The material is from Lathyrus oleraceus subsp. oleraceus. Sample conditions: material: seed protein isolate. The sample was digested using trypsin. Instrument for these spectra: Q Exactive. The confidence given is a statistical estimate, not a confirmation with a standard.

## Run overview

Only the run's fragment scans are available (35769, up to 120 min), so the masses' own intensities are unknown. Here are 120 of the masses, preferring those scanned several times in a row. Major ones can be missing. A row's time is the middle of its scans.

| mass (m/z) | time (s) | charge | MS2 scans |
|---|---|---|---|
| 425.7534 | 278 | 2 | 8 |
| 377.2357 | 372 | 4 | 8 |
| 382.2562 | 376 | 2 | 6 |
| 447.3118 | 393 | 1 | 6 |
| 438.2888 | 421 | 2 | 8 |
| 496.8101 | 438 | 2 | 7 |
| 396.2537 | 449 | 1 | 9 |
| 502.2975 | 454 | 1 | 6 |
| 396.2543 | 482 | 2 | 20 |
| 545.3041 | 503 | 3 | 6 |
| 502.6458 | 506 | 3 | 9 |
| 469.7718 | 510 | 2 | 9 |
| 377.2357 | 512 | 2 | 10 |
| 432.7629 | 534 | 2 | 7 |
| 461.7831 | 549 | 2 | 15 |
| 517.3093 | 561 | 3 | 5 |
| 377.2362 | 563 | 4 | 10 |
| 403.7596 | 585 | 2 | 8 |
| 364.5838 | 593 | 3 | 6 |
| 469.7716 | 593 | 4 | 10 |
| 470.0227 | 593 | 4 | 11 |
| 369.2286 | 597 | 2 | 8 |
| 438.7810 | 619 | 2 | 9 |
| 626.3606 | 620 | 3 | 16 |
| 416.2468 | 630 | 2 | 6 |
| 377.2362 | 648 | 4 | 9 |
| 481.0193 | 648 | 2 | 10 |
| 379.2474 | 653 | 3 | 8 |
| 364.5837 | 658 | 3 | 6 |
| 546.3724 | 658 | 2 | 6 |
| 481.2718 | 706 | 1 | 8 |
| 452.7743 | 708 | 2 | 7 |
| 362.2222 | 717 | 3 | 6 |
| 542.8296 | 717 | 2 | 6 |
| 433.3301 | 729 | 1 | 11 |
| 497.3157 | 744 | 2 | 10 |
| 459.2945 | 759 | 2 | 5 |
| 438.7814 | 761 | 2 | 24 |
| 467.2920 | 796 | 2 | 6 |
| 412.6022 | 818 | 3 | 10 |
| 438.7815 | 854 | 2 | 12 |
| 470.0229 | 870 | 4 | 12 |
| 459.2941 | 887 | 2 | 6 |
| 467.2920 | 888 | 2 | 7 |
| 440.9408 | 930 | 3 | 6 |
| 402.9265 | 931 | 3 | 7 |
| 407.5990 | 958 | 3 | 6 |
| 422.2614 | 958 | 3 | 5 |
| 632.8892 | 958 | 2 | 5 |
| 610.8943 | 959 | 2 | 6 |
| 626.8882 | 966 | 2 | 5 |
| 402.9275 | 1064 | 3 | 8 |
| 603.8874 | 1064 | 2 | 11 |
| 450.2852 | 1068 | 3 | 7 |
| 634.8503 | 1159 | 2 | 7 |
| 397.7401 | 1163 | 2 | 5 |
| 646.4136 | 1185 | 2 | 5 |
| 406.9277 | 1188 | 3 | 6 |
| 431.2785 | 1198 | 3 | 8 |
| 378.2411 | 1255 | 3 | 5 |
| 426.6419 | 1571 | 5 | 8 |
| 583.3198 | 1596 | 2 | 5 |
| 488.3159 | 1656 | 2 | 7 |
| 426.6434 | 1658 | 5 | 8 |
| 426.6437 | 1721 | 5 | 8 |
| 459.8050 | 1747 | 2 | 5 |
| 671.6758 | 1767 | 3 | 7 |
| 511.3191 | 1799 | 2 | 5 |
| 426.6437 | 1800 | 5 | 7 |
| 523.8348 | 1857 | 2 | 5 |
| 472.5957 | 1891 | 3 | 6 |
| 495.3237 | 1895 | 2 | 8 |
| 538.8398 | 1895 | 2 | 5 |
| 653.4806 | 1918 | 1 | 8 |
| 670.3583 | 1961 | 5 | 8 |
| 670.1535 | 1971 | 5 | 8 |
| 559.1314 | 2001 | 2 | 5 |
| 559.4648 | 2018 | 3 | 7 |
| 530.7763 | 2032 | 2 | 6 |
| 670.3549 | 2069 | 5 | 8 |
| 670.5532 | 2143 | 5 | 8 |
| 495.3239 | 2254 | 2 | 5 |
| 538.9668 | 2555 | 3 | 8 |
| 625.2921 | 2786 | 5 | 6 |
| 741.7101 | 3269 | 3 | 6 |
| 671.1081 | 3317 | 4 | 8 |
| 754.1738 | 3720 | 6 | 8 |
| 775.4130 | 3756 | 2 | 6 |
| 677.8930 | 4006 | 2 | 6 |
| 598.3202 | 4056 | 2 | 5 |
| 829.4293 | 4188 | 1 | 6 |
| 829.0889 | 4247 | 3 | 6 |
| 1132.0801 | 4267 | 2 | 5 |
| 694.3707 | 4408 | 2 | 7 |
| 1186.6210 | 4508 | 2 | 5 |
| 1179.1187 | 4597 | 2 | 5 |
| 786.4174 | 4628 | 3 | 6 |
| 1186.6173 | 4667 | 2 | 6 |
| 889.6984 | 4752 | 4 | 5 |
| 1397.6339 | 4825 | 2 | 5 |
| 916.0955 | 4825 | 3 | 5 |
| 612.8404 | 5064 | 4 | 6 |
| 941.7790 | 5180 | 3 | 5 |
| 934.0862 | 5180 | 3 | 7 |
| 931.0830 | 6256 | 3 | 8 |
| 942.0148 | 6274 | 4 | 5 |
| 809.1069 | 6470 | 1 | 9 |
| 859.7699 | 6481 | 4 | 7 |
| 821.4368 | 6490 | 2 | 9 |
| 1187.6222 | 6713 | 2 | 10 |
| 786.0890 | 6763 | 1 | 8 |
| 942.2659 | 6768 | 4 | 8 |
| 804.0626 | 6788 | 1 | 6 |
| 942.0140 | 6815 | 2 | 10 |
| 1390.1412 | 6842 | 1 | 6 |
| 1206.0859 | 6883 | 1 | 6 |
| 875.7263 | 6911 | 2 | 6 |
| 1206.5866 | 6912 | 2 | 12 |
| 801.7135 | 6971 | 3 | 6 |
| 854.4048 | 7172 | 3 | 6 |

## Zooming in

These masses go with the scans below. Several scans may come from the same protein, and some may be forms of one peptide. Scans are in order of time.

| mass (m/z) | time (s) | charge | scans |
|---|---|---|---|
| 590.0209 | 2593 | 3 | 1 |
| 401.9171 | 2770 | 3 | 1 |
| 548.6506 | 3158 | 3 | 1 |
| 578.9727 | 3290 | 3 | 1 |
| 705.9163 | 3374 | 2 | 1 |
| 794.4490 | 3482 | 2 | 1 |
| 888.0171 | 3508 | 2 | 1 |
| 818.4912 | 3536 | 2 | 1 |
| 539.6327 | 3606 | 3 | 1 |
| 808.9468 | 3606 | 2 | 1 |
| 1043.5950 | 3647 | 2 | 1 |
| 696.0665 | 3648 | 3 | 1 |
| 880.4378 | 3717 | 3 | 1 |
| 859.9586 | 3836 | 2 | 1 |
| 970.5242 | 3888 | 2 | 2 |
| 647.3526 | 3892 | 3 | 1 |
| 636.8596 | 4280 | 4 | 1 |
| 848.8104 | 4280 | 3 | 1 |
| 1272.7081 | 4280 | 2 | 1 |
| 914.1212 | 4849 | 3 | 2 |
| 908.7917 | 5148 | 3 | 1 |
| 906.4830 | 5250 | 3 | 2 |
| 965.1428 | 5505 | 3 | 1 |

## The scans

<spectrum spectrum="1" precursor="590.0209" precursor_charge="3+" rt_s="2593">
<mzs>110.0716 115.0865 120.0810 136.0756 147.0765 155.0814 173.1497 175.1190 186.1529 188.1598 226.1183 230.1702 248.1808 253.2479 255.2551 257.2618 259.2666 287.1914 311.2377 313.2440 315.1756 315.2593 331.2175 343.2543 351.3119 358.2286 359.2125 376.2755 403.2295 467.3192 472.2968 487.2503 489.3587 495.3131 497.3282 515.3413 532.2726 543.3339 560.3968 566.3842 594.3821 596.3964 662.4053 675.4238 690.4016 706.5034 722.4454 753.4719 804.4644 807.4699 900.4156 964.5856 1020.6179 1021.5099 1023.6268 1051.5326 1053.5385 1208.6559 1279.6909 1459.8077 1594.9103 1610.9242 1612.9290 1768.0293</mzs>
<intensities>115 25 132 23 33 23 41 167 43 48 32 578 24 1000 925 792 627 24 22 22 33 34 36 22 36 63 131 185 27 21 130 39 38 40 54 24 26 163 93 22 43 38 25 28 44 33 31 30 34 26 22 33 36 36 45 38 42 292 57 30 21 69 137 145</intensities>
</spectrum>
Fragment matches: {"376.2755": "y(1)", "489.3587": "y(2)", "560.3968": "y(3)", "675.4238": "y(4)", "804.4644": "y(5)", "964.5856": "b(4)", "1208.6559": "b(6)", "1279.6909": "b(7)", "706.5034": "a(2)", "120.0810": "imm(F)", "230.1702": "cleaved tag"}
Peptide: (+229.16)-FK(+229.16)TEEDAIK(+229.16) [0.90]
From: Succinate-semialdehyde dehydrogenase (KIW84_010327, A0A9D4YJN2)

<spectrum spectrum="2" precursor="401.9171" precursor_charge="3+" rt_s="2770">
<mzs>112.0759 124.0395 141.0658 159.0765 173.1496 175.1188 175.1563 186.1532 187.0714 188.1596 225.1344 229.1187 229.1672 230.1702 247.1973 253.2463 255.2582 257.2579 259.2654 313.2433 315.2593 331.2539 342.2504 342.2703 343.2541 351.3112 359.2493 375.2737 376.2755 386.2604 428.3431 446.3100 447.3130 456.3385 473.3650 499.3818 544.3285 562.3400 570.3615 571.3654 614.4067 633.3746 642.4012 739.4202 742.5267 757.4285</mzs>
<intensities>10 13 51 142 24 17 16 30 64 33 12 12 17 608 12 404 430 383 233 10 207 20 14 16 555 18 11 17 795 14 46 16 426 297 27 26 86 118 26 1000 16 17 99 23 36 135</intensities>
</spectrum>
Fragment matches: {"376.2755": "y(1)", "447.3130": "y(2)", "562.3400": "y(3)", "633.3746": "y(4)", "343.2541": "b(1)", "456.3385": "b(2)", "571.3654": "b(3)", "642.4012": "b(4)", "757.4285": "b(5)", "359.2493": "y(1)-NH3", "544.3285": "y(3)-H2O", "739.4202": "b(5)-H2O", "315.2593": "a(1)", "428.3431": "a(2)", "614.4067": "a(4)", "159.0765": "internal DA-CO", "187.0714": "internal DA", "229.1187": "internal LD", "230.1702": "cleaved tag"}
Peptide: (+229.16)-LLDADAK(+229.16) [0.90]
From: Short-chain alcohol dehydrogenase (KIW84_012208, A0A9D5BH61)

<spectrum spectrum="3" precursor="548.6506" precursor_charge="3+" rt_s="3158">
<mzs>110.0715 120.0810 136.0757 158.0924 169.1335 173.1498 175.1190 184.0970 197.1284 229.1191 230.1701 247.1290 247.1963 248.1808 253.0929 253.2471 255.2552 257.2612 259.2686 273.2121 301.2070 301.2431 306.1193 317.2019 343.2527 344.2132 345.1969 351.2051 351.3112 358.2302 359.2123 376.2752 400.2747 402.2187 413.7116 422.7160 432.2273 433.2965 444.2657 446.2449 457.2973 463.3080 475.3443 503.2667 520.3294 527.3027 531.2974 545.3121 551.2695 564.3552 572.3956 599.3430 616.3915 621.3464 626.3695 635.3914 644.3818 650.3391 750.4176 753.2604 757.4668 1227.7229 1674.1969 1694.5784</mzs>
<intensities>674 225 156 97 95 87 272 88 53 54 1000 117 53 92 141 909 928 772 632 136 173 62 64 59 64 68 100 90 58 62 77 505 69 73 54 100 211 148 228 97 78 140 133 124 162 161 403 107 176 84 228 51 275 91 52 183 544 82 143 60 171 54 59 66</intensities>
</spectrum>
Fragment matches: {"376.2752": "y(1)", "463.3080": "y(2)", "564.3552": "y(3)", "635.3914": "y(4)", "750.4176": "y(5)", "444.2657": "b(2)", "531.2974": "b(3)", "644.3818": "b(4)", "757.4668": "b(5)", "626.3695": "b(4)-H2O", "301.2431": "a(1)", "110.0715": "imm(H)", "230.1701": "cleaved tag"}
Peptide: (+229.16)-VDSLIHDATSK(+229.16) [0.99]
From: Succinate-semialdehyde dehydrogenase (KIW84_010327, A0A9D4YJN2)

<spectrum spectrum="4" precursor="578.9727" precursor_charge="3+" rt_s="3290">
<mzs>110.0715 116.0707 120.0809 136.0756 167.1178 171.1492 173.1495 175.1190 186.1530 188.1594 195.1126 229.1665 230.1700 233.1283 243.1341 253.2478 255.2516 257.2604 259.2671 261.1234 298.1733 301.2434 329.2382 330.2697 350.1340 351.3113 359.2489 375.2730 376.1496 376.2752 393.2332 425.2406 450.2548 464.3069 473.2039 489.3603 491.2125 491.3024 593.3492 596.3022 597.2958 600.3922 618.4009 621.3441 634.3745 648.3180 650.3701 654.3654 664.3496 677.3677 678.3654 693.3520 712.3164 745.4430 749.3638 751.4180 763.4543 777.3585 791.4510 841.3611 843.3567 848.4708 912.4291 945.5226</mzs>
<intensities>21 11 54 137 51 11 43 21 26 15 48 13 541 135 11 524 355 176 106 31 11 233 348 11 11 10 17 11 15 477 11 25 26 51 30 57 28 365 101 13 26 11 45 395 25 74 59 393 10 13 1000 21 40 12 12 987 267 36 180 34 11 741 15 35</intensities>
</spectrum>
Fragment matches: {"376.2752": "y(1)", "489.3603": "y(2)", "618.4009": "y(3)", "393.2332": "b(1)", "450.2548": "b(2)", "597.2958": "b(3)", "712.3164": "b(4)", "841.3611": "b(5)", "359.2489": "y(1)-NH3", "600.3922": "y(3)-H2O", "648.3180": "b(4)-CH4SO", "777.3585": "b(5)-CH4SO", "136.0756": "imm(Y)", "230.1700": "cleaved tag"}
Peptide: (+229.16)-YGM(+15.99)DEYLEIK(+229.16) [0.90]
From: Succinate-semialdehyde dehydrogenase (KIW84_010327, A0A9D4YJN2)
Likely also present: (+229.16)-VYEGIPPPYDK(+229.16)/3 at m/z 579.33, with y(2) 491.3024, b(3) 621.3441, y(3) 654.3654, b(4) 678.3654, y(4) 751.4180, b(5) 791.4510, y(5) 848.4708, y(6) 945.5226

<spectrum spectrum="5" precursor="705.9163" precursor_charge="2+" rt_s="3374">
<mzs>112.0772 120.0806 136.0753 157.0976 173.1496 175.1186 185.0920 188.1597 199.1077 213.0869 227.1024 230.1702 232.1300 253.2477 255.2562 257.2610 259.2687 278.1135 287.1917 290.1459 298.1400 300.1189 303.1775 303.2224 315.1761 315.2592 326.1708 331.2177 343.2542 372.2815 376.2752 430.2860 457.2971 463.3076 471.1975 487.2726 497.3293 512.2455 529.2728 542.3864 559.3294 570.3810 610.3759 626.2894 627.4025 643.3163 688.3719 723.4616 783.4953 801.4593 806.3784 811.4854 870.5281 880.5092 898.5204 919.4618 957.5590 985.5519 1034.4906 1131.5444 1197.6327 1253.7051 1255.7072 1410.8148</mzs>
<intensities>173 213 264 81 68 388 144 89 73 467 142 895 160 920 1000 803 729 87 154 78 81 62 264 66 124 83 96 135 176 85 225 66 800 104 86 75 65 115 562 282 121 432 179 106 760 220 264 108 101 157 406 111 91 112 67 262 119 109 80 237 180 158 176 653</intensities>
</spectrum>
Fragment matches: {"376.2752": "y(1)", "463.3076": "y(2)", "610.3759": "y(3)", "723.4616": "y(4)", "331.2177": "b(1)", "430.2860": "b(2)", "559.3294": "b(3)", "688.3719": "b(4)", "801.4593": "b(5)", "303.2224": "a(1)", "1410.8148": "precursor", "120.0806": "imm(F)", "230.1702": "cleaved tag"}
Peptide: (+229.16)-TVEEIFSK(+229.16) [0.90]
From: Short-chain alcohol dehydrogenase (KIW84_012208, A0A9D5BH61)
Likely also present: (+229.16)-LNIGPSSSPDIYNPEAGR/3 at m/z 706.04, with y(1) 175.1186, y(3) 303.1775, b(2) 457.2971, y(5) 529.2728, b(3) 570.3810, b(4) 627.4025, y(6) 643.3163, y(7) 806.3784, b(6) 811.4854, b(7) 898.5204, y(8) 919.4618, b(8) 985.5519, y(9) 1034.4906, y(10) 1131.5444, b(10) 1197.6327

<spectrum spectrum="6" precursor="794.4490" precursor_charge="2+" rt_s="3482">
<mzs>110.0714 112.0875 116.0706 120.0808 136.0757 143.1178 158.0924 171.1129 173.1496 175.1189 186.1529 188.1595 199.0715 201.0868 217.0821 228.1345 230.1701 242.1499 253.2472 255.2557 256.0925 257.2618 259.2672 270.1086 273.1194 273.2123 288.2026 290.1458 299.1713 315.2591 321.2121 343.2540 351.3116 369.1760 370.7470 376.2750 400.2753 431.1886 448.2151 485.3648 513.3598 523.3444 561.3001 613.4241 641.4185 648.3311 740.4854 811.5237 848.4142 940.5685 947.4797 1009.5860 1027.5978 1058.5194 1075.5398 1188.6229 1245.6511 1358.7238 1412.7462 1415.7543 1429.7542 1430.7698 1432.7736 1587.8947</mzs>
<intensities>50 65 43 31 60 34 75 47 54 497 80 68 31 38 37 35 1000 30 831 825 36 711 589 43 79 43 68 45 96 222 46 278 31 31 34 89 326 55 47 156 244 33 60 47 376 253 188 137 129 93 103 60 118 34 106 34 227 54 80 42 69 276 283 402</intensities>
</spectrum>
Fragment matches: {"175.1189": "y(1)", "290.1458": "y(2)", "448.2151": "y(4)", "561.3001": "y(5)", "648.3311": "y(6)", "848.4142": "y(8)", "947.4797": "y(9)", "1075.5398": "y(10)", "1188.6229": "y(11)", "1245.6511": "y(12)", "343.2540": "b(1)", "400.2753": "b(2)", "513.3598": "b(3)", "641.4185": "b(4)", "740.4854": "b(5)", "811.5237": "b(6)", "940.5685": "b(7)", "1027.5978": "b(8)", "158.0924": "y(1)-NH3", "273.1194": "y(2)-NH3", "431.1886": "y(4)-NH3", "1058.5194": "y(10)-NH3", "1009.5860": "b(8)-H2O", "315.2591": "a(1)", "485.3648": "a(3)", "613.4241": "a(4)", "1587.8947": "precursor", "299.1713": "internal GIQ", "112.0875": "imm(R-NH3)", "230.1701": "cleaved tag"}
Peptide: (+229.16)-LGIQVAESIGTDR [0.99]
From: a variant or close relative of Short-chain alcohol dehydrogenase (KIW84_012208, A0A9D5BH61)

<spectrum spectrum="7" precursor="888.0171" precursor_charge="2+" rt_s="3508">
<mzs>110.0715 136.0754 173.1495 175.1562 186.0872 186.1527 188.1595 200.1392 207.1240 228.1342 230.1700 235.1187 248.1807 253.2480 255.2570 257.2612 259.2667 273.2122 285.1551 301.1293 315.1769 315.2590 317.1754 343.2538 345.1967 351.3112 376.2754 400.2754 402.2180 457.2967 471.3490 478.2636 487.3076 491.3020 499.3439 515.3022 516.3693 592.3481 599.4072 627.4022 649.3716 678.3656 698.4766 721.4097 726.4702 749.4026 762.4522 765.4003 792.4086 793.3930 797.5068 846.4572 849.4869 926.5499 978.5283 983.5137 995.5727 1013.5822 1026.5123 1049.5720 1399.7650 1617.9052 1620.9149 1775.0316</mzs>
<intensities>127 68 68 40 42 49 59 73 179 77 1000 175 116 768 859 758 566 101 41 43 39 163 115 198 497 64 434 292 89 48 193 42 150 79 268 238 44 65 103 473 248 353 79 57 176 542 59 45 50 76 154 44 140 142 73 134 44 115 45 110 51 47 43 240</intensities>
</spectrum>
Fragment matches: {"376.2754": "y(1)", "491.3020": "y(2)", "592.3481": "y(3)", "649.3716": "y(4)", "762.4522": "y(5)", "849.4869": "y(6)", "978.5283": "y(7)", "1049.5720": "y(8)", "343.2538": "b(1)", "400.2754": "b(2)", "499.3439": "b(3)", "627.4022": "b(4)", "726.4702": "b(5)", "797.5068": "b(6)", "926.5499": "b(7)", "1013.5822": "b(8)", "1399.7650": "b(12)", "995.5727": "b(8)-H2O", "315.2590": "a(1)", "471.3490": "a(3)", "599.4072": "a(4)", "698.4766": "a(5)", "1775.0316": "precursor", "285.1551": "internal GVQ", "230.1700": "cleaved tag"}
Peptide: (+229.16)-LGVQVAESIGTDK(+229.16) [0.99]
From: Short-chain alcohol dehydrogenase (KIW84_012208, A0A9D5BH61)

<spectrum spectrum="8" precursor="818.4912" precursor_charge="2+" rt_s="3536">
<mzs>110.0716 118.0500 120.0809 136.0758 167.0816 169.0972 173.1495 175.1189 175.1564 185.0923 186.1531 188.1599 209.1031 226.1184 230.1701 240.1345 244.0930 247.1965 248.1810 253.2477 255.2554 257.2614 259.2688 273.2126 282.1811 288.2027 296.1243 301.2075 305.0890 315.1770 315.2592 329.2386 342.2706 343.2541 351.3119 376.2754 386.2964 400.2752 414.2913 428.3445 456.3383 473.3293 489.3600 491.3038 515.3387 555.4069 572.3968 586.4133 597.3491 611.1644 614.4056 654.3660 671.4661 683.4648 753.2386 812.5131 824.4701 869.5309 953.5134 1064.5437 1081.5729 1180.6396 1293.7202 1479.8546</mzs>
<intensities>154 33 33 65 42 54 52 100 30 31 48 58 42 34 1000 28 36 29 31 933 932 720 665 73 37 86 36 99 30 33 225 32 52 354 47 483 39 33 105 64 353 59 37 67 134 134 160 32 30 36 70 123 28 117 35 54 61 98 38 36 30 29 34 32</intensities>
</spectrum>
Fragment matches: {"376.2754": "y(1)", "491.3038": "y(2)", "654.3660": "y(3)", "824.4701": "y(5)", "953.5134": "y(6)", "1081.5729": "y(7)", "1180.6396": "y(8)", "1293.7202": "y(9)", "343.2541": "b(1)", "456.3383": "b(2)", "555.4069": "b(3)", "683.4648": "b(4)", "812.5131": "b(5)", "869.5309": "b(6)", "1064.5437": "y(7)-NH3", "315.2592": "a(1)", "428.3445": "a(2)", "136.0758": "imm(Y)", "230.1701": "cleaved tag"}
Peptide: (+229.16)-ILVQEGIYDK(+229.16) [0.99]
From: Succinate-semialdehyde dehydrogenase (KIW84_010327, A0A9D4YJN2)

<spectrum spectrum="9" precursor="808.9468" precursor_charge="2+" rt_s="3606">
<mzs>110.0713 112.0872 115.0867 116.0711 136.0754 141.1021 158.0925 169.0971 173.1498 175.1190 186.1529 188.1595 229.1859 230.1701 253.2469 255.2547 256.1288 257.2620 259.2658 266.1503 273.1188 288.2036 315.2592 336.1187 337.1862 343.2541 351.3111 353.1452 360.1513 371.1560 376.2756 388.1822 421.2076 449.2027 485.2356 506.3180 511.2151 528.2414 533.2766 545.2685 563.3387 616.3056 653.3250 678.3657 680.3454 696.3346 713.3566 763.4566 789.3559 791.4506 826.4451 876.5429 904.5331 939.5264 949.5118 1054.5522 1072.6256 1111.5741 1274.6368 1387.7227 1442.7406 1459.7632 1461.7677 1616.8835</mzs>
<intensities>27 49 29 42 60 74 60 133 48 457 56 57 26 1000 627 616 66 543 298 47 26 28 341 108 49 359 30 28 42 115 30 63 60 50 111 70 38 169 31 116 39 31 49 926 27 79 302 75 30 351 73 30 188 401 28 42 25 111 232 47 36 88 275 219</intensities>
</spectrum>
Fragment matches: {"175.1190": "y(1)", "545.2685": "y(5)", "616.3056": "y(6)", "713.3566": "y(7)", "826.4451": "y(8)", "939.5264": "y(9)", "1054.5522": "y(10)", "1111.5741": "y(11)", "1274.6368": "y(12)", "343.2541": "b(1)", "506.3180": "b(2)", "563.3387": "b(3)", "678.3657": "b(4)", "791.4506": "b(5)", "904.5331": "b(6)", "1072.6256": "b(8)", "158.0925": "y(1)-NH3", "273.1188": "y(2)-NH3", "360.1513": "y(3)-NH3", "528.2414": "y(5)-NH3", "696.3346": "y(7)-NH3", "315.2592": "a(1)", "763.4566": "a(5)", "876.5429": "a(6)", "1616.8835": "precursor", "141.1021": "internal PA-CO", "169.0971": "internal PA", "256.1288": "internal PAS", "266.1503": "internal PAP", "336.1187": "internal YGD", "337.1862": "internal PAPA", "371.1560": "internal PASD", "449.2027": "internal YGDI", "112.0872": "imm(R-NH3)", "136.0754": "imm(Y)", "230.1701": "cleaved tag"}
Peptide: (+229.16)-IYGDIIPAPASDR [0.99]
From: Succinate-semialdehyde dehydrogenase (KIW84_010327, A0A9D4YJN2)

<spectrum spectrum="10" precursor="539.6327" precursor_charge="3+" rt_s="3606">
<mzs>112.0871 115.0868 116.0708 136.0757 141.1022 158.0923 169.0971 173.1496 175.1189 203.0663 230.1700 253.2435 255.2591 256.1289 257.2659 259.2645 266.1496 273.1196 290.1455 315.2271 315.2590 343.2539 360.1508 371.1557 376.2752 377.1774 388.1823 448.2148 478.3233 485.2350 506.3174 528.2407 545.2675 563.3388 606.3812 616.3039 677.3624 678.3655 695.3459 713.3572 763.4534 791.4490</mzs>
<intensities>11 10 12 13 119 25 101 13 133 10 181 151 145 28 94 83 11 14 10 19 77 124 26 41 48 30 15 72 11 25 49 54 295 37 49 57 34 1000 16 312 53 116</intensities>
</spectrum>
The same neutral mass as scan 9, at another charge and at about the same time. Shared peaks include that scan's b(2), b(3), b(4), b(5), y(1), y(5), y(6) and y(7).
Fragment matches: {"175.1189": "y(1)", "290.1455": "y(2)", "377.1774": "y(3)", "448.2148": "y(4)", "545.2675": "y(5)", "616.3039": "y(6)", "713.3572": "y(7)", "343.2539": "b(1)", "506.3174": "b(2)", "563.3388": "b(3)", "678.3655": "b(4)", "791.4490": "b(5)", "158.0923": "y(1)-NH3", "273.1196": "y(2)-NH3", "360.1508": "y(3)-NH3", "528.2407": "y(5)-NH3", "695.3459": "y(7)-H2O", "315.2590": "a(1)", "478.3233": "a(2)", "763.4534": "a(5)", "141.1022": "internal PA-CO", "169.0971": "internal PA", "203.0663": "internal SD", "256.1289": "internal PAS", "266.1496": "internal PAP", "371.1557": "internal PASD", "112.0871": "imm(R-NH3)", "136.0757": "imm(Y)", "230.1700": "cleaved tag"}
Peptide: (+229.16)-IYGDIIPAPASDR [0.99]
From: Succinate-semialdehyde dehydrogenase (KIW84_010327, A0A9D4YJN2)

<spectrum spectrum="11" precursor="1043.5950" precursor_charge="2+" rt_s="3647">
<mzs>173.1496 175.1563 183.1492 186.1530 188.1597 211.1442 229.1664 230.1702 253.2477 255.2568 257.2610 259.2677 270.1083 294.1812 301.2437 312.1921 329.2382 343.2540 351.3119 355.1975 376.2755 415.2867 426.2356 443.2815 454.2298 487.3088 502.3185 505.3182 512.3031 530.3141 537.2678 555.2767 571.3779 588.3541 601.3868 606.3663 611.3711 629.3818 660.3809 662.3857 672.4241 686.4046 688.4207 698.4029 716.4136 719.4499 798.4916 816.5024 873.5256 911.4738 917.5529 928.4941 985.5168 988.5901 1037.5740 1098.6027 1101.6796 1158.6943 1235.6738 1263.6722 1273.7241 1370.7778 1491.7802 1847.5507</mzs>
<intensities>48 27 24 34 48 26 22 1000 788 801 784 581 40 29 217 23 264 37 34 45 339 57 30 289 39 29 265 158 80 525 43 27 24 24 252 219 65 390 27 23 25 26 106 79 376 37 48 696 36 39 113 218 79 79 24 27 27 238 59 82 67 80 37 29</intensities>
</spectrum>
Fragment matches: {"376.2755": "y(1)", "505.3182": "y(2)", "606.3663": "y(3)", "719.4499": "y(4)", "816.5024": "y(5)", "917.5529": "y(6)", "988.5901": "y(7)", "1101.6796": "y(8)", "1158.6943": "y(9)", "1273.7241": "y(10)", "1370.7778": "y(11)", "329.2382": "b(1)", "443.2815": "b(2)", "530.3141": "b(3)", "629.3818": "b(4)", "716.4136": "b(5)", "928.4941": "b(7)", "985.5168": "b(8)", "1098.6027": "b(9)", "487.3088": "y(2)-H2O", "588.3541": "y(3)-H2O", "798.4916": "y(5)-H2O", "512.3031": "b(3)-H2O", "611.3711": "b(4)-H2O", "698.4029": "b(5)-H2O", "911.4738": "b(7)-NH3", "301.2437": "a(1)", "415.2867": "a(2)", "502.3185": "a(3)", "601.3868": "a(4)", "688.4207": "a(5)", "183.1492": "internal PL-CO", "211.1442": "internal PL", "270.1083": "internal PN(+0.98)G", "294.1812": "internal TPL-H2O", "312.1921": "internal TPL", "454.2298": "internal PN(+0.98)GLA", "555.2767": "internal PN(+0.98)GLAT", "230.1702": "cleaved tag"}
Peptide: (+229.16)-VNSVSPN(+0.98)GLATPLTEK(+229.16) [0.99]
From: Short-chain alcohol dehydrogenase (KIW84_012208, A0A9D5BH61)

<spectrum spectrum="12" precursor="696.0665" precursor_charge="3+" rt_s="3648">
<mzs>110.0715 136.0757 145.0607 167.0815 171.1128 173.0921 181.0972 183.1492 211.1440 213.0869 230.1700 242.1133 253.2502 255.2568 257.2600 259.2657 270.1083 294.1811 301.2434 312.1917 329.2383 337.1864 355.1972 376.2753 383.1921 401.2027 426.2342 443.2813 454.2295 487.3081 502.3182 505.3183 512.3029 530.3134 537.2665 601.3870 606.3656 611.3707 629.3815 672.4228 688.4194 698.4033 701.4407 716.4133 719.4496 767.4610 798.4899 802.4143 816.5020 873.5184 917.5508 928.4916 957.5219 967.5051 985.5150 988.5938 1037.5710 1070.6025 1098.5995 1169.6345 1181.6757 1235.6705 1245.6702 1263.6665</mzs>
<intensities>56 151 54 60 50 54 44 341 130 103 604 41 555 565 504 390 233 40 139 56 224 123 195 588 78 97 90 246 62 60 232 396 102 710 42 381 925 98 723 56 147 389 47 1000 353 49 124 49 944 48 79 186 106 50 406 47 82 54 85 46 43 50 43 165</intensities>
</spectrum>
The same neutral mass as scan 11, in a different charge state and at about the same time. The peaks in common include scan 11's b(9), y(1), y(2), y(3), y(4), y(5), y(6) and y(7).
Fragment matches: {"376.2753": "y(1)", "505.3183": "y(2)", "606.3656": "y(3)", "719.4496": "y(4)", "816.5020": "y(5)", "917.5508": "y(6)", "988.5938": "y(7)", "329.2383": "b(1)", "443.2813": "b(2)", "530.3134": "b(3)", "629.3815": "b(4)", "716.4133": "b(5)", "928.4916": "b(7)", "985.5150": "b(8)", "1098.5995": "b(9)", "1169.6345": "b(10)", "487.3081": "y(2)-H2O", "701.4407": "y(4)-H2O", "798.4899": "y(5)-H2O", "512.3029": "b(3)-H2O", "611.3707": "b(4)-H2O", "698.4033": "b(5)-H2O", "967.5051": "b(8)-H2O", "301.2434": "a(1)", "502.3182": "a(3)", "601.3870": "a(4)", "688.4194": "a(5)", "957.5219": "a(8)", "1070.6025": "a(9)", "171.1128": "internal GL", "173.0921": "internal AT", "183.1492": "internal PL-CO", "211.1440": "internal PL", "213.0869": "internal PN(+0.98)", "270.1083": "internal PN(+0.98)G", "294.1811": "internal TPL-H2O", "312.1917": "internal TPL", "383.1921": "internal PN(+0.98)GL", "454.2295": "internal PN(+0.98)GLA", "230.1700": "cleaved tag"}
Peptide: (+229.16)-VNSVSPN(+0.98)GLATPLTEK(+229.16) [0.98]
From: Short-chain alcohol dehydrogenase (KIW84_012208, A0A9D5BH61)

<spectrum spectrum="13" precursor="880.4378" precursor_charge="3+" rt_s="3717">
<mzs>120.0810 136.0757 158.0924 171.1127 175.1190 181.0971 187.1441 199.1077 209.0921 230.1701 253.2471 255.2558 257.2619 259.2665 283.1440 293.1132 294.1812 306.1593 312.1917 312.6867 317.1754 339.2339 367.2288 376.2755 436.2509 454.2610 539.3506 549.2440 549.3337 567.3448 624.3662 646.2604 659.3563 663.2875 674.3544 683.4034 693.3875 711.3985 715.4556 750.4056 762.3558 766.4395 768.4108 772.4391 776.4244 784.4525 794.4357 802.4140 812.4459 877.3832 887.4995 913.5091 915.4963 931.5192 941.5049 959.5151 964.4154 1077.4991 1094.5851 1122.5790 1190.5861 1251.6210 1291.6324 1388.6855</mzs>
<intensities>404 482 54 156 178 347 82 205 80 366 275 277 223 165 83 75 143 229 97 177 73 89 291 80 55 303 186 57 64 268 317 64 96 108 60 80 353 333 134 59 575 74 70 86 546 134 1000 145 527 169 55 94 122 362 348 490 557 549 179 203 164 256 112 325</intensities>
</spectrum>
Fragment matches: {"175.1190": "y(1)", "306.1593": "y(2)", "549.2440": "y(4)", "663.2875": "y(5)", "762.3558": "y(6)", "877.3832": "y(7)", "964.4154": "y(8)", "1077.4991": "y(9)", "1190.5861": "y(10)", "1291.6324": "y(11)", "1388.6855": "y(12)", "367.2288": "b(1)", "454.2610": "b(2)", "567.3448": "b(3)", "624.3662": "b(4)", "312.6867": "b(4)++", "711.3985": "b(5)", "812.4459": "b(6)", "959.5151": "b(7)", "1122.5790": "b(8)", "1251.6210": "b(9)", "158.0924": "y(1)-NH3", "646.2604": "y(5)-NH3", "436.2509": "b(2)-H2O", "549.3337": "b(3)-H2O", "693.3875": "b(5)-H2O", "794.4357": "b(6)-H2O", "941.5049": "b(7)-H2O", "339.2339": "a(1)", "539.3506": "a(3)", "683.4034": "a(5)", "784.4525": "a(6)", "931.5192": "a(7)", "1094.5851": "a(8)", "171.1127": "internal LG", "181.0971": "internal PT-H2O", "199.1077": "internal PT", "293.1132": "internal YE", "294.1812": "internal PTI-H2O", "312.1917": "internal PTI", "120.0810": "imm(F)", "136.0757": "imm(Y)", "230.1701": "cleaved tag"}
Peptide: (+229.16)-HSLGSTFYEPTIISDVNNEMR [0.99]
From: Succinate-semialdehyde dehydrogenase (KIW84_010327, A0A9D4YJN2)

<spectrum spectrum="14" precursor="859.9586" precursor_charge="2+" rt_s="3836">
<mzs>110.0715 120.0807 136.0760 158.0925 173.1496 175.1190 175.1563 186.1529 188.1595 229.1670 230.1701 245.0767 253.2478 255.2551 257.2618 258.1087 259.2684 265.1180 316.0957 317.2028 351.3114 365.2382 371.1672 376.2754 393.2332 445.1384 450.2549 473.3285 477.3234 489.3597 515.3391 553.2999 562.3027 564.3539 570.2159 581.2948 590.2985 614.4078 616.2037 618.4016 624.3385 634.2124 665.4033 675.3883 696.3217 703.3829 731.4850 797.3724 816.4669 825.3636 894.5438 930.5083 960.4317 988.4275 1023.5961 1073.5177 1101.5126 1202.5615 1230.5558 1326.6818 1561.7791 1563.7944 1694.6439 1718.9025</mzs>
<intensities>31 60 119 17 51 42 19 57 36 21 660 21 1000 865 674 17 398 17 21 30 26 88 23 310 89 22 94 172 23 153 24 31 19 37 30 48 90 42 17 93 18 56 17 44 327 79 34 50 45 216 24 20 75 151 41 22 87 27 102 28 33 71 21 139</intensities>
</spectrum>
Relative to scan 4, the neutral mass is about 15.99 Da lighter. The peaks in common include that scan's b(1), b(2), y(1), y(2) and y(3). Shifted by that mass: scan 4's b(3) to 581.2948, b(4) to 696.3217, b(5) to 825.3636.
Fragment matches: {"376.2754": "y(1)", "489.3597": "y(2)", "618.4016": "y(3)", "731.4850": "y(4)", "894.5438": "y(5)", "1023.5961": "y(6)", "1326.6818": "y(9)", "393.2332": "b(1)", "450.2549": "b(2)", "581.2948": "b(3)", "696.3217": "b(4)", "825.3636": "b(5)", "988.4275": "b(6)", "1101.5126": "b(7)", "1230.5558": "b(8)", "365.2382": "a(1)", "553.2999": "a(3)", "797.3724": "a(5)", "960.4317": "a(6)", "1073.5177": "a(7)", "1202.5615": "a(8)", "1718.9025": "precursor", "136.0760": "imm(Y)", "230.1701": "cleaved tag"}
Peptide: (+229.16)-YGMDEYLEIK(+229.16) [0.99]
From: Succinate-semialdehyde dehydrogenase (KIW84_010327, A0A9D4YJN2)

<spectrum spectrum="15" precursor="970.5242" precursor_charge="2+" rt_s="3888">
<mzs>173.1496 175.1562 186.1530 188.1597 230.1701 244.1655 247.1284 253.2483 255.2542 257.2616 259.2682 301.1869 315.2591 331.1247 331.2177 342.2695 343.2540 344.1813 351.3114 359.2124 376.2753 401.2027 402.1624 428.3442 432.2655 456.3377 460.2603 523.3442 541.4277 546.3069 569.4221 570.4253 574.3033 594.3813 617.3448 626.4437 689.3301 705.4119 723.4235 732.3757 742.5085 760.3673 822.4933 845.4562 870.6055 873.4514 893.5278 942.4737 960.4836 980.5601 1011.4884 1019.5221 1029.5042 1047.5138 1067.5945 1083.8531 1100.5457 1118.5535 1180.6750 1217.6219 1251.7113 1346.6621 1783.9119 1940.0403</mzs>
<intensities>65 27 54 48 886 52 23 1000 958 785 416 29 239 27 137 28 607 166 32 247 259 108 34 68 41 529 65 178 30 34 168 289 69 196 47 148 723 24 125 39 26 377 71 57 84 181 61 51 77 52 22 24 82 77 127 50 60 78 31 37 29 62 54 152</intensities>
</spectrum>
Fragment matches: {"376.2753": "y(1)", "523.3442": "y(2)", "594.3813": "y(3)", "723.4235": "y(4)", "822.4933": "y(5)", "893.5278": "y(6)", "980.5601": "y(7)", "1067.5945": "y(8)", "1180.6750": "y(9)", "1251.7113": "y(10)", "359.2124": "b(1)", "460.2603": "b(2)", "574.3033": "b(3)", "689.3301": "b(4)", "760.3673": "b(5)", "873.4514": "b(6)", "960.4836": "b(7)", "1047.5138": "b(8)", "1118.5535": "b(9)", "1217.6219": "b(10)", "1346.6621": "b(11)", "705.4119": "y(4)-H2O", "732.3757": "y(12)-NH3++", "942.4737": "b(7)-H2O", "1029.5042": "b(8)-H2O", "1100.5457": "b(9)-H2O", "331.2177": "a(1)", "432.2655": "a(2)", "546.3069": "a(3)", "845.4562": "a(6)", "1019.5221": "a(8)", "1940.0403": "precursor", "331.1247": "internal TND", "402.1624": "internal TNDA", "230.1701": "cleaved tag"}
Peptide: (+229.16)-ETNDAISSAVEAFK(+229.16) [0.99]
From: Succinate-semialdehyde dehydrogenase (KIW84_010327, A0A9D4YJN2)

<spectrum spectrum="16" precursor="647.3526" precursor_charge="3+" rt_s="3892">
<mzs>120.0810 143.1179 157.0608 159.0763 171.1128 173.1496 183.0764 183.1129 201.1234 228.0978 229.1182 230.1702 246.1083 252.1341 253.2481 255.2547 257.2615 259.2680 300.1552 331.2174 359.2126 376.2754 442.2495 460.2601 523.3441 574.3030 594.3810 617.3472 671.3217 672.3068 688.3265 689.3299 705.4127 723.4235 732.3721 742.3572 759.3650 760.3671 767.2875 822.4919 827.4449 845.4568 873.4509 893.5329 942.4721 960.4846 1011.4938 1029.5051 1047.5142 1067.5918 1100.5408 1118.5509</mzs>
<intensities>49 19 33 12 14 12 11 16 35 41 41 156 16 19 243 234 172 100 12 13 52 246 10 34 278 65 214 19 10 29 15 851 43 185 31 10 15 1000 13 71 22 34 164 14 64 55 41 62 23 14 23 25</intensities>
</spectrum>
Same neutral mass as scan 15, at another charge and at about the same time. The peaks in common include that scan's b(9), y(1), y(2), y(3), y(4), y(5), y(6) and y(8).
Fragment matches: {"376.2754": "y(1)", "523.3441": "y(2)", "594.3810": "y(3)", "723.4235": "y(4)", "822.4919": "y(5)", "893.5329": "y(6)", "1067.5918": "y(8)", "359.2126": "b(1)", "460.2601": "b(2)", "574.3030": "b(3)", "689.3299": "b(4)", "760.3671": "b(5)", "873.4509": "b(6)", "960.4846": "b(7)", "1047.5142": "b(8)", "1118.5509": "b(9)", "705.4127": "y(4)-H2O", "442.2495": "b(2)-H2O", "671.3217": "b(4)-H2O", "672.3068": "b(4)-NH3", "742.3572": "b(5)-H2O", "942.4721": "b(7)-H2O", "1029.5051": "b(8)-H2O", "1100.5408": "b(9)-H2O", "331.2174": "a(1)", "732.3721": "a(5)", "845.4568": "a(6)", "143.1179": "internal AV-CO", "159.0763": "internal SA", "171.1128": "internal AV", "183.1129": "internal IS-H2O", "201.1234": "internal IS", "228.0978": "internal SSA-H2O", "229.1182": "internal VE", "246.1083": "internal SSA", "300.1552": "internal DAI", "120.0810": "imm(F)", "230.1702": "cleaved tag"}
Peptide: (+229.16)-ETNDAISSAVEAFK(+229.16) [0.99]
From: Succinate-semialdehyde dehydrogenase (KIW84_010327, A0A9D4YJN2)

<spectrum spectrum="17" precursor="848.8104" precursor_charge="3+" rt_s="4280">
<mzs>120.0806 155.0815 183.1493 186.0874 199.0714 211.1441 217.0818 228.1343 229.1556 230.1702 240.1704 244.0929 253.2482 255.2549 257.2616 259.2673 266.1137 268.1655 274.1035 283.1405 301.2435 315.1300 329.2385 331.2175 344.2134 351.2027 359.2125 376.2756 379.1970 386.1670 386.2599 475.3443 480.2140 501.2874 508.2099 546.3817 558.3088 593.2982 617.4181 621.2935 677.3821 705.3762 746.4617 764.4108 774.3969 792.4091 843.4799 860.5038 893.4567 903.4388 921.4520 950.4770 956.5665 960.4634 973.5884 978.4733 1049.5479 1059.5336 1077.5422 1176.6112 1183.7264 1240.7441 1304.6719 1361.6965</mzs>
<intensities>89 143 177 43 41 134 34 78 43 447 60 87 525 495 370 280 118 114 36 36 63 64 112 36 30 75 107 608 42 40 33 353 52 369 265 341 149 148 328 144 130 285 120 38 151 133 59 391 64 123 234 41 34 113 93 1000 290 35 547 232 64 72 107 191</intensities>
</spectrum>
Fragment matches: {"376.2756": "y(1)", "475.3443": "y(2)", "546.3817": "y(3)", "617.4181": "y(4)", "746.4617": "y(5)", "860.5038": "y(6)", "973.5884": "y(7)", "1183.7264": "y(9)", "1240.7441": "y(10)", "329.2385": "b(1)", "386.2599": "b(2)", "501.2874": "b(3)", "558.3088": "b(4)", "705.3762": "b(5)", "792.4091": "b(6)", "921.4520": "b(7)", "978.4733": "b(8)", "1077.5422": "b(9)", "1176.6112": "b(10)", "1304.6719": "b(11)", "1361.6965": "b(12)", "843.4799": "y(6)-NH3", "956.5665": "y(7)-NH3", "774.3969": "b(6)-H2O", "903.4388": "b(7)-H2O", "960.4634": "b(8)-H2O", "1059.5336": "b(9)-H2O", "301.2435": "a(1)", "677.3821": "a(5)", "764.4108": "a(6)", "893.4567": "a(7)", "950.4770": "a(8)", "1049.5479": "a(9)", "155.0815": "internal GP", "183.1493": "internal PL-CO", "186.0874": "internal QG", "199.0714": "internal SE-H2O", "211.1441": "internal PL", "217.0818": "internal SE", "228.1343": "internal VQ", "244.0929": "internal NE", "268.1655": "internal GPL", "274.1035": "internal SEG", "283.1405": "internal QGP", "315.1300": "internal NEA", "386.1670": "internal NEAA", "120.0806": "imm(F)", "230.1702": "cleaved tag"}
Peptide: (+229.16)-VGDGFSEGVVQGPLINEAAVK(+229.16) [0.99]
From: Succinate-semialdehyde dehydrogenase (KIW84_010327, A0A9D4YJN2)

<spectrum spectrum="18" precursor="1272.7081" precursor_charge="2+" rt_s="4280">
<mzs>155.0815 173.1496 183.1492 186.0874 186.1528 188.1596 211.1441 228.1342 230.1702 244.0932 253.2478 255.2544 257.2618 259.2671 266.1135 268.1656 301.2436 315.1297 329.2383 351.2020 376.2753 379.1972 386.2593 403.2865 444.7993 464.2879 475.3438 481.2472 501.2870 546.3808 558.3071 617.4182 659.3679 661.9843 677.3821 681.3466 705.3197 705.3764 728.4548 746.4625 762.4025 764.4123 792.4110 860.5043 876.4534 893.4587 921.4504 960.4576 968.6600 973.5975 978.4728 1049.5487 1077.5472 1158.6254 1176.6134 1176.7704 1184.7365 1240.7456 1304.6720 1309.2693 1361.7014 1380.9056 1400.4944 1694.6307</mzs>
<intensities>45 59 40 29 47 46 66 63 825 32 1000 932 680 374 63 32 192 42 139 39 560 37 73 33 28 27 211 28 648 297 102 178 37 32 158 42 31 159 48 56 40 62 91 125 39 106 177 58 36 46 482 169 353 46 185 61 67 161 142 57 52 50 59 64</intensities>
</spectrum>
The same neutral mass as scan 17, at another charge and at about the same time. Shared peaks include that scan's b(12), y(1), y(2), y(3), y(4), y(5), y(6) and y(10).
Fragment matches: {"376.2753": "y(1)", "475.3438": "y(2)", "546.3808": "y(3)", "617.4182": "y(4)", "746.4625": "y(5)", "860.5043": "y(6)", "1240.7456": "y(10)", "329.2383": "b(1)", "386.2593": "b(2)", "501.2870": "b(3)", "558.3071": "b(4)", "705.3764": "b(5)", "792.4110": "b(6)", "921.4504": "b(7)", "978.4728": "b(8)", "1077.5472": "b(9)", "1176.6134": "b(10)", "1304.6720": "b(11)", "1361.7014": "b(12)", "728.4548": "y(5)-H2O", "960.4576": "b(8)-H2O", "301.2436": "a(1)", "677.3821": "a(5)", "764.4123": "a(6)", "893.4587": "a(7)", "1049.5487": "a(9)", "155.0815": "internal GP", "183.1492": "internal PL-CO", "186.0874": "internal QG", "211.1441": "internal PL", "228.1342": "internal VQ", "244.0932": "internal NE", "268.1656": "internal GPL", "315.1297": "internal NEA", "230.1702": "cleaved tag"}
Peptide: (+229.16)-VGDGFSEGVVQGPLINEAAVK(+229.16) [0.99]
From: Succinate-semialdehyde dehydrogenase (KIW84_010327, A0A9D4YJN2)

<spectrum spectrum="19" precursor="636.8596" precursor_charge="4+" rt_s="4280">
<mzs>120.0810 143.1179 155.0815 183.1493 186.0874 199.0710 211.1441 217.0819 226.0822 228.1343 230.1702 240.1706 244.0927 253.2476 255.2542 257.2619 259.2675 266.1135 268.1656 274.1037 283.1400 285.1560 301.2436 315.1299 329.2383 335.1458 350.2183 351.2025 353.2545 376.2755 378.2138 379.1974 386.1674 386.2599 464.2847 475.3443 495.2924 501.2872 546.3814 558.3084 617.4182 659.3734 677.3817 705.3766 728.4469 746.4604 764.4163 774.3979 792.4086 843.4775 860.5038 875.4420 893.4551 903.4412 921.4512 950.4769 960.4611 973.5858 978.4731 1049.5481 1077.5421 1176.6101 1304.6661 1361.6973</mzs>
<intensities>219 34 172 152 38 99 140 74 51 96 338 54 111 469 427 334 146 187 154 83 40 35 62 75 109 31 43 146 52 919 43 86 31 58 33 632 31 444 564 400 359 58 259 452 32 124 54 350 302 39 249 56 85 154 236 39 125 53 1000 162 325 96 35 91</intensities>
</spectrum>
The same neutral mass as scan 17, at another charge and at about the same time. Shared peaks include scan 17's b(12), y(1), y(2), y(3), y(4), y(5), y(6) and y(7).
Fragment matches: {"376.2755": "y(1)", "475.3443": "y(2)", "546.3814": "y(3)", "617.4182": "y(4)", "746.4604": "y(5)", "860.5038": "y(6)", "973.5858": "y(7)", "329.2383": "b(1)", "386.2599": "b(2)", "501.2872": "b(3)", "558.3084": "b(4)", "705.3766": "b(5)", "792.4086": "b(6)", "921.4512": "b(7)", "978.4731": "b(8)", "1077.5421": "b(9)", "1176.6101": "b(10)", "1304.6661": "b(11)", "1361.6973": "b(12)", "728.4469": "y(5)-H2O", "843.4775": "y(6)-NH3", "774.3979": "b(6)-H2O", "903.4412": "b(7)-H2O", "960.4611": "b(8)-H2O", "301.2436": "a(1)", "677.3817": "a(5)", "764.4163": "a(6)", "893.4551": "a(7)", "950.4769": "a(8)", "1049.5481": "a(9)", "155.0815": "internal GP", "183.1493": "internal PL-CO", "186.0874": "internal QG", "199.0710": "internal SE-H2O", "211.1441": "internal PL", "217.0819": "internal SE", "226.0822": "internal NE-H2O", "228.1343": "internal VQ", "244.0927": "internal NE", "268.1656": "internal GPL", "274.1037": "internal SEG", "283.1400": "internal QGP", "285.1560": "internal VQG", "315.1299": "internal NEA", "386.1674": "internal NEAA", "120.0810": "imm(F)", "230.1702": "cleaved tag"}
Peptide: (+229.16)-VGDGFSEGVVQGPLINEAAVK(+229.16) [0.99]
From: Succinate-semialdehyde dehydrogenase (KIW84_010327, A0A9D4YJN2)

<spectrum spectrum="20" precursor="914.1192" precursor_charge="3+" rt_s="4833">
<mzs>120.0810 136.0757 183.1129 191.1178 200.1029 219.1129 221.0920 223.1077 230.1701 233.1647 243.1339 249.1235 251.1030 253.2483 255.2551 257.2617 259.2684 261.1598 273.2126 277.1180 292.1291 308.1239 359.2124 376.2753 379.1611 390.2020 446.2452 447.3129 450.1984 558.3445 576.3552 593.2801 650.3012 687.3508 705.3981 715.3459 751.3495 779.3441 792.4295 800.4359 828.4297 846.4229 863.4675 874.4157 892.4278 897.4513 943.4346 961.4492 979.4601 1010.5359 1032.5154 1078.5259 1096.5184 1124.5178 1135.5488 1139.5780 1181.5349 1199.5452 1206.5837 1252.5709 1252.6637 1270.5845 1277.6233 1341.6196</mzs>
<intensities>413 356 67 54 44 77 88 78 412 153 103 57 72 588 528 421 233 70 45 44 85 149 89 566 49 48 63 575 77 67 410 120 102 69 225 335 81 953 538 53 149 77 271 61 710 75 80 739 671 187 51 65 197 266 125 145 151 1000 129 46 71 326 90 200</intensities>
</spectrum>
Fragment matches: {"376.2753": "y(1)", "447.3129": "y(2)", "576.3552": "y(3)", "705.3981": "y(4)", "792.4295": "y(5)", "863.4675": "y(6)", "1010.5359": "y(7)", "1139.5780": "y(8)", "1252.6637": "y(9)", "359.2124": "b(1)", "446.2452": "b(2)", "593.2801": "b(3)", "650.3012": "b(4)", "779.3441": "b(5)", "892.4278": "b(6)", "979.4601": "b(7)", "1199.5452": "b(9)", "1270.5845": "b(10)", "1341.6196": "b(11)", "558.3445": "y(3)-H2O", "715.3459": "b(5)-CH4SO", "828.4297": "b(6)-CH4SO", "874.4157": "b(6)-H2O", "961.4492": "b(7)-H2O", "1078.5259": "b(8)-CH4SO", "1124.5178": "b(8)-H2O", "1135.5488": "b(9)-CH4SO", "1181.5349": "b(9)-H2O", "1206.5837": "b(10)-CH4SO", "1252.5709": "b(10)-H2O", "1277.6233": "b(11)-CH4SO", "751.3495": "a(5)", "191.1178": "internal AF-CO", "200.1029": "internal GAA", "219.1129": "internal AF", "221.0920": "internal YG", "223.1077": "internal SY-CO", "233.1647": "internal FI-CO", "243.1339": "internal EI", "249.1235": "internal EF-CO", "251.1030": "internal SY", "261.1598": "internal FI", "277.1180": "internal EF", "292.1291": "internal YGA", "308.1239": "internal SYG", "379.1611": "internal SYGA", "390.2020": "internal FIE", "120.0810": "imm(F)", "136.0757": "imm(Y)", "230.1701": "cleaved tag"}
Peptide: (+229.16)-ESM(+15.99)GEISYGAAFIEFASEEAK(+229.16) [0.99]
From: Succinate-semialdehyde dehydrogenase (KIW84_010327, A0A9D4YJN2)

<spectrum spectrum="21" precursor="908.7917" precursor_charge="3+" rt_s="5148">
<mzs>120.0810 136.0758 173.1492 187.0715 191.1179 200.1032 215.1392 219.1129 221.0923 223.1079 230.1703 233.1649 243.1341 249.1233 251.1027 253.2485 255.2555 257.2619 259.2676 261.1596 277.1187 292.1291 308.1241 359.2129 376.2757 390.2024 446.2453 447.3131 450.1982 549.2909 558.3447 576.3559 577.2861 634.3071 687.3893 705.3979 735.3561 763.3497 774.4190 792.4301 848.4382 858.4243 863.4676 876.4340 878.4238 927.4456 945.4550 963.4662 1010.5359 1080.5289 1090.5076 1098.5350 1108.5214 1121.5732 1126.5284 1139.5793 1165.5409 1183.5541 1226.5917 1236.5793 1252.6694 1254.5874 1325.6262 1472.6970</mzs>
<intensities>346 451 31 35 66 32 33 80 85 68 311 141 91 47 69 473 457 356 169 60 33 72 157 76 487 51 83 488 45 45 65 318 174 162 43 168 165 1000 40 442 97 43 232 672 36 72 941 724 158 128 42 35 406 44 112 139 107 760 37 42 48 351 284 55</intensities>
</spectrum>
Relative to scan 20, this peptide measures about 15.98 Da lighter. Shared peaks include scan 20's y(2), y(3), y(4), y(5), y(6), y(7), y(8) and y(9). Shifted by that mass: scan 20's b(3) to 577.2861, b(4) to 634.3071, b(5) to 763.3497, b(6) to 876.4340, b(7) to 963.4662.
Fragment matches: {"376.2757": "y(1)", "447.3131": "y(2)", "576.3559": "y(3)", "705.3979": "y(4)", "792.4301": "y(5)", "863.4676": "y(6)", "1010.5359": "y(7)", "1139.5793": "y(8)", "1252.6694": "y(9)", "359.2129": "b(1)", "446.2453": "b(2)", "577.2861": "b(3)", "634.3071": "b(4)", "763.3497": "b(5)", "876.4340": "b(6)", "963.4662": "b(7)", "1126.5284": "b(8)", "1183.5541": "b(9)", "1254.5874": "b(10)", "1325.6262": "b(11)", "1472.6970": "b(12)", "558.3447": "y(3)-H2O", "687.3893": "y(4)-H2O", "774.4190": "y(5)-H2O", "1121.5732": "y(8)-H2O", "858.4243": "b(6)-H2O", "945.4550": "b(7)-H2O", "1108.5214": "b(8)-H2O", "1165.5409": "b(9)-H2O", "1236.5793": "b(10)-H2O", "549.2909": "a(3)", "735.3561": "a(5)", "848.4382": "a(6)", "1098.5350": "a(8)", "1226.5917": "a(10)", "187.0715": "internal GE", "191.1179": "internal AF-CO", "200.1032": "internal GAA", "215.1392": "internal EI-CO", "219.1129": "internal AF", "221.0923": "internal YG", "223.1079": "internal SY-CO", "233.1649": "internal FI-CO", "243.1341": "internal EI", "249.1233": "internal EF-CO", "251.1027": "internal SY", "261.1596": "internal FI", "277.1187": "internal EF", "292.1291": "internal YGA", "308.1241": "internal SYG", "390.2024": "internal FIE", "120.0810": "imm(F)", "136.0758": "imm(Y)", "230.1703": "cleaved tag"}
Peptide: (+229.16)-ESMGEISYGAAFIEFASEEAK(+229.16) [0.99]
From: Succinate-semialdehyde dehydrogenase (KIW84_010327, A0A9D4YJN2)

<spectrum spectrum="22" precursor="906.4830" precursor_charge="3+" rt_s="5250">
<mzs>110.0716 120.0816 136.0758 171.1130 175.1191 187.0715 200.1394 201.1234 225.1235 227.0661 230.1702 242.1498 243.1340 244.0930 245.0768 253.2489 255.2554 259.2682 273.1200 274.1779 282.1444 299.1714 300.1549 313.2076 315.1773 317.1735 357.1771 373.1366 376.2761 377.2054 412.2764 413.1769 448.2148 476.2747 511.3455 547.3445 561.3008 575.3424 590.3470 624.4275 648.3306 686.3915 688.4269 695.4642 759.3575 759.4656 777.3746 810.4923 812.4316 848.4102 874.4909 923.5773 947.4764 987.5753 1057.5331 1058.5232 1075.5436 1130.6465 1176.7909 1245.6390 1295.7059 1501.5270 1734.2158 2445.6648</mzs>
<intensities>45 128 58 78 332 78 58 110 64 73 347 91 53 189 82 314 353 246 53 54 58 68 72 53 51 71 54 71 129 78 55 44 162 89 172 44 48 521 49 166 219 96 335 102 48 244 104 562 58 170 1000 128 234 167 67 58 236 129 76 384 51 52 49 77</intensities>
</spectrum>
Against scan 6, the neutral mass is about 1129.54 Da heavier. The peaks in common include scan 6's y(1), y(4), y(5), y(6), y(8), y(9), y(10) and y(12).
Fragment matches: {"175.1191": "y(1)", "448.2148": "y(4)", "561.3008": "y(5)", "648.3306": "y(6)", "777.3746": "y(7)", "848.4102": "y(8)", "947.4764": "y(9)", "1075.5436": "y(10)", "1245.6390": "y(12)", "377.2054": "b(1)", "476.2747": "b(2)", "575.3424": "b(3)", "688.4269": "b(4)", "759.4656": "b(5)", "874.4909": "b(6)", "987.5753": "b(7)", "273.1200": "y(2)-NH3", "759.3575": "y(7)-H2O", "1057.5331": "y(10)-H2O", "412.2764": "b(2)-CH4SO", "511.3455": "b(3)-CH4SO", "624.4275": "b(4)-CH4SO", "695.4642": "b(5)-CH4SO", "810.4923": "b(6)-CH4SO", "923.5773": "b(7)-CH4SO", "1295.7059": "b(10)-CH4SO", "547.3445": "a(3)", "171.1130": "internal LG", "187.0715": "internal AD", "201.1234": "internal SI", "225.1235": "internal EL-H2O", "227.0661": "internal DE-H2O", "242.1498": "internal IQ", "243.1340": "internal EL", "244.0930": "internal QD", "245.0768": "internal DE", "299.1714": "internal GIQ", "300.1549": "internal IAD", "357.1771": "internal DIQ", "373.1366": "internal QDE", "230.1702": "cleaved tag"}
Peptide: (+229.16)-M(+15.99)VVIADIQDELGIQVAESIGTDR [0.99]
From: a variant or close relative of Short-chain alcohol dehydrogenase (KIW84_012208, A0A9D5BH61)

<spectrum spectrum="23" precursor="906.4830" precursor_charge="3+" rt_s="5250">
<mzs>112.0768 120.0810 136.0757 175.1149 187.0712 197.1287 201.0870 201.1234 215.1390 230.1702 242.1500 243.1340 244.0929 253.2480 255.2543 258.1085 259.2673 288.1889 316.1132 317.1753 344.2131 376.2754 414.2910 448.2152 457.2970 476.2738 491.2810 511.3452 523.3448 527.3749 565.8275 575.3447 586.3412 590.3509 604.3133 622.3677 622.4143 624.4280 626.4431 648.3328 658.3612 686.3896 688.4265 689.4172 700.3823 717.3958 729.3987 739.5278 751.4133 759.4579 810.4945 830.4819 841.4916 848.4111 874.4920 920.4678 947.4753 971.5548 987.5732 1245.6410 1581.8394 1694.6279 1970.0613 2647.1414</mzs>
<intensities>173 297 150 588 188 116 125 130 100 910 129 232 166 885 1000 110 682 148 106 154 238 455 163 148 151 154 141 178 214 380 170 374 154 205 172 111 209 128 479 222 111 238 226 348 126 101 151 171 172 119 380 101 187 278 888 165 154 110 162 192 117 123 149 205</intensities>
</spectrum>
The same precursor as scan 22 and at about the same time. The peaks in common include scan 22's b(5), b(6), b(7), y(4), y(6), y(8), y(9) and y(12).
Fragment matches: {"448.2152": "y(4)", "648.3328": "y(6)", "848.4111": "y(8)", "947.4753": "y(9)", "1245.6410": "y(12)", "476.2738": "b(2)", "575.3447": "b(3)", "688.4265": "b(4)", "759.4579": "b(5)", "874.4920": "b(6)", "987.5732": "b(7)", "511.3452": "b(3)-CH4SO", "624.4280": "b(4)-CH4SO", "810.4945": "b(6)-CH4SO", "230.1702": "cleaved tag"}
Peptide: (+229.16)-M(+15.99)VVIADIQDELGIQVAESIGTDR [0.99]
From: a variant or close relative of Short-chain alcohol dehydrogenase (KIW84_012208, A0A9D5BH61)

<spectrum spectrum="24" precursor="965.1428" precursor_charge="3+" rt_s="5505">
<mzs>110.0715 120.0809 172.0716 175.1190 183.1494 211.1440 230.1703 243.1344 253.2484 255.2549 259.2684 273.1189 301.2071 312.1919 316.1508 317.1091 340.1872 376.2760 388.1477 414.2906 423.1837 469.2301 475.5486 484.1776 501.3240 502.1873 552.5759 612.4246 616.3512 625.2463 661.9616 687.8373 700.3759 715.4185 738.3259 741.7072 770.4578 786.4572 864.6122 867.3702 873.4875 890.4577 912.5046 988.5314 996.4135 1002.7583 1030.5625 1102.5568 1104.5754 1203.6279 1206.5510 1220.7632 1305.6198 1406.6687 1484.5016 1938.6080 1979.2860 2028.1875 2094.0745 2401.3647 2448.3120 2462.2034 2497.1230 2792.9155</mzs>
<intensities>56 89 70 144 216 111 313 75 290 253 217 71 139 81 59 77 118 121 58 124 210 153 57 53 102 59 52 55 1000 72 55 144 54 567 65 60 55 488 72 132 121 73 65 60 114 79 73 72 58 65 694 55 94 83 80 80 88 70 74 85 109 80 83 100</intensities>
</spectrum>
Fragment matches: {"175.1190": "y(1)", "423.1837": "y(3)", "625.2463": "y(5)", "738.3259": "y(6)", "867.3702": "y(7)", "996.4135": "y(8)", "1206.5510": "y(10)", "1305.6198": "y(11)", "1406.6687": "y(12)", "301.2071": "b(1)", "414.2906": "b(2)", "501.3240": "b(3)", "616.3512": "b(4)", "715.4185": "b(5)", "786.4572": "b(6)", "873.4875": "b(7)", "1102.5568": "b(10)", "912.5046": "b(8)-H2O", "172.0716": "internal NG", "183.1494": "internal PI-CO", "211.1440": "internal PI", "243.1344": "internal IE", "273.1189": "internal TNG", "316.1508": "internal LSD", "317.1091": "internal SGGD", "340.1872": "internal PIE", "388.1477": "internal GDTN", "469.2301": "internal PIEE", "230.1703": "cleaved tag"}
Peptide: [+229.1629]-ALSDVASGGDTNGLTVPIEELSDVC[+45.9877]R [0.90]
From: Transportin mos14 (KIW84_041760, A0A9D4X963)

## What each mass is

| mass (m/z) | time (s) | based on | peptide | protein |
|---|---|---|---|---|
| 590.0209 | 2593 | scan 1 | (+229.16)-FK(+229.16)TEEDAIK(+229.16) | Succinate-semialdehyde dehydrogenase (A0A9D4YJN2) |
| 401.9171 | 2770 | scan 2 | (+229.16)-LLDADAK(+229.16) | Short-chain alcohol dehydrogenase (A0A9D5BH61) |
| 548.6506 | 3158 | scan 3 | (+229.16)-VDSLIHDATSK(+229.16) | Succinate-semialdehyde dehydrogenase (A0A9D4YJN2) |
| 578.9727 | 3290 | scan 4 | (+229.16)-YGM(+15.99)DEYLEIK(+229.16) | Succinate-semialdehyde dehydrogenase (A0A9D4YJN2) |
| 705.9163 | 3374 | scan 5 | (+229.16)-TVEEIFSK(+229.16) | Short-chain alcohol dehydrogenase (A0A9D5BH61) |
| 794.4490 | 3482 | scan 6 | (+229.16)-LGIQVAESIGTDR | a variant or close relative of Short-chain alcohol dehydrogenase (A0A9D5BH61) |
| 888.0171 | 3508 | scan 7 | (+229.16)-LGVQVAESIGTDK(+229.16) | Short-chain alcohol dehydrogenase (A0A9D5BH61) |
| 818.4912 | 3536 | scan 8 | (+229.16)-ILVQEGIYDK(+229.16) | Succinate-semialdehyde dehydrogenase (A0A9D4YJN2) |
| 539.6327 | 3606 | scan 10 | (+229.16)-IYGDIIPAPASDR | Succinate-semialdehyde dehydrogenase (A0A9D4YJN2) |
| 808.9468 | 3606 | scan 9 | (+229.16)-IYGDIIPAPASDR | Succinate-semialdehyde dehydrogenase (A0A9D4YJN2) |
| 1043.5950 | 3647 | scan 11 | (+229.16)-VNSVSPN(+0.98)GLATPLTEK(+229.16) | Short-chain alcohol dehydrogenase (A0A9D5BH61) |
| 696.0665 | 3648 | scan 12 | (+229.16)-VNSVSPN(+0.98)GLATPLTEK(+229.16) | Short-chain alcohol dehydrogenase (A0A9D5BH61) |
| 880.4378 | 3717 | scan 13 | (+229.16)-HSLGSTFYEPTIISDVNNEMR | Succinate-semialdehyde dehydrogenase (A0A9D4YJN2) |
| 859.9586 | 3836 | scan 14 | (+229.16)-YGMDEYLEIK(+229.16) | Succinate-semialdehyde dehydrogenase (A0A9D4YJN2) |
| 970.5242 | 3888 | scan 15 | (+229.16)-ETNDAISSAVEAFK(+229.16) | Succinate-semialdehyde dehydrogenase (A0A9D4YJN2) |
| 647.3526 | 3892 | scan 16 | (+229.16)-ETNDAISSAVEAFK(+229.16) | Succinate-semialdehyde dehydrogenase (A0A9D4YJN2) |
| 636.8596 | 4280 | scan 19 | (+229.16)-VGDGFSEGVVQGPLINEAAVK(+229.16) | Succinate-semialdehyde dehydrogenase (A0A9D4YJN2) |
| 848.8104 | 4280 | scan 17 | (+229.16)-VGDGFSEGVVQGPLINEAAVK(+229.16) | Succinate-semialdehyde dehydrogenase (A0A9D4YJN2) |
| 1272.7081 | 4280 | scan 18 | (+229.16)-VGDGFSEGVVQGPLINEAAVK(+229.16) | Succinate-semialdehyde dehydrogenase (A0A9D4YJN2) |
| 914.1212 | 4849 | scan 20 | (+229.16)-ESM(+15.99)GEISYGAAFIEFASEEAK(+229.16) | Succinate-semialdehyde dehydrogenase (A0A9D4YJN2) |
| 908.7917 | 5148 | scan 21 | (+229.16)-ESMGEISYGAAFIEFASEEAK(+229.16) | Succinate-semialdehyde dehydrogenase (A0A9D4YJN2) |
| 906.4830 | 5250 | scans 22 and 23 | (+229.16)-M(+15.99)VVIADIQDELGIQVAESIGTDR | a variant or close relative of Short-chain alcohol dehydrogenase (A0A9D5BH61) |
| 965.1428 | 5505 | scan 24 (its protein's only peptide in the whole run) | [+229.1629]-ALSDVASGGDTNGLTVPIEELSDVC[+45.9877]R | Transportin mos14 (A0A9D4X963) (rests on one peptide) |

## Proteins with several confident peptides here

- Scans 1, 3, 4, 8, 9, 10, 13, 14, 15, 16, 17, 18, 19, 20 and 21: 9 peptides of Succinate-semialdehyde dehydrogenase (KIW84_010327, A0A9D4YJN2). These scans cover residues 138-151, 193-213, 215-227, 384-393, 407-427, 429-439, 450-470, 486-494 and 556-565 of its 575 residues.
- Scans 2, 5, 6, 7, 11, 12, 22 and 23: 6 peptides of Short-chain alcohol dehydrogenase (KIW84_012208, A0A9D5BH61) or of its close relatives.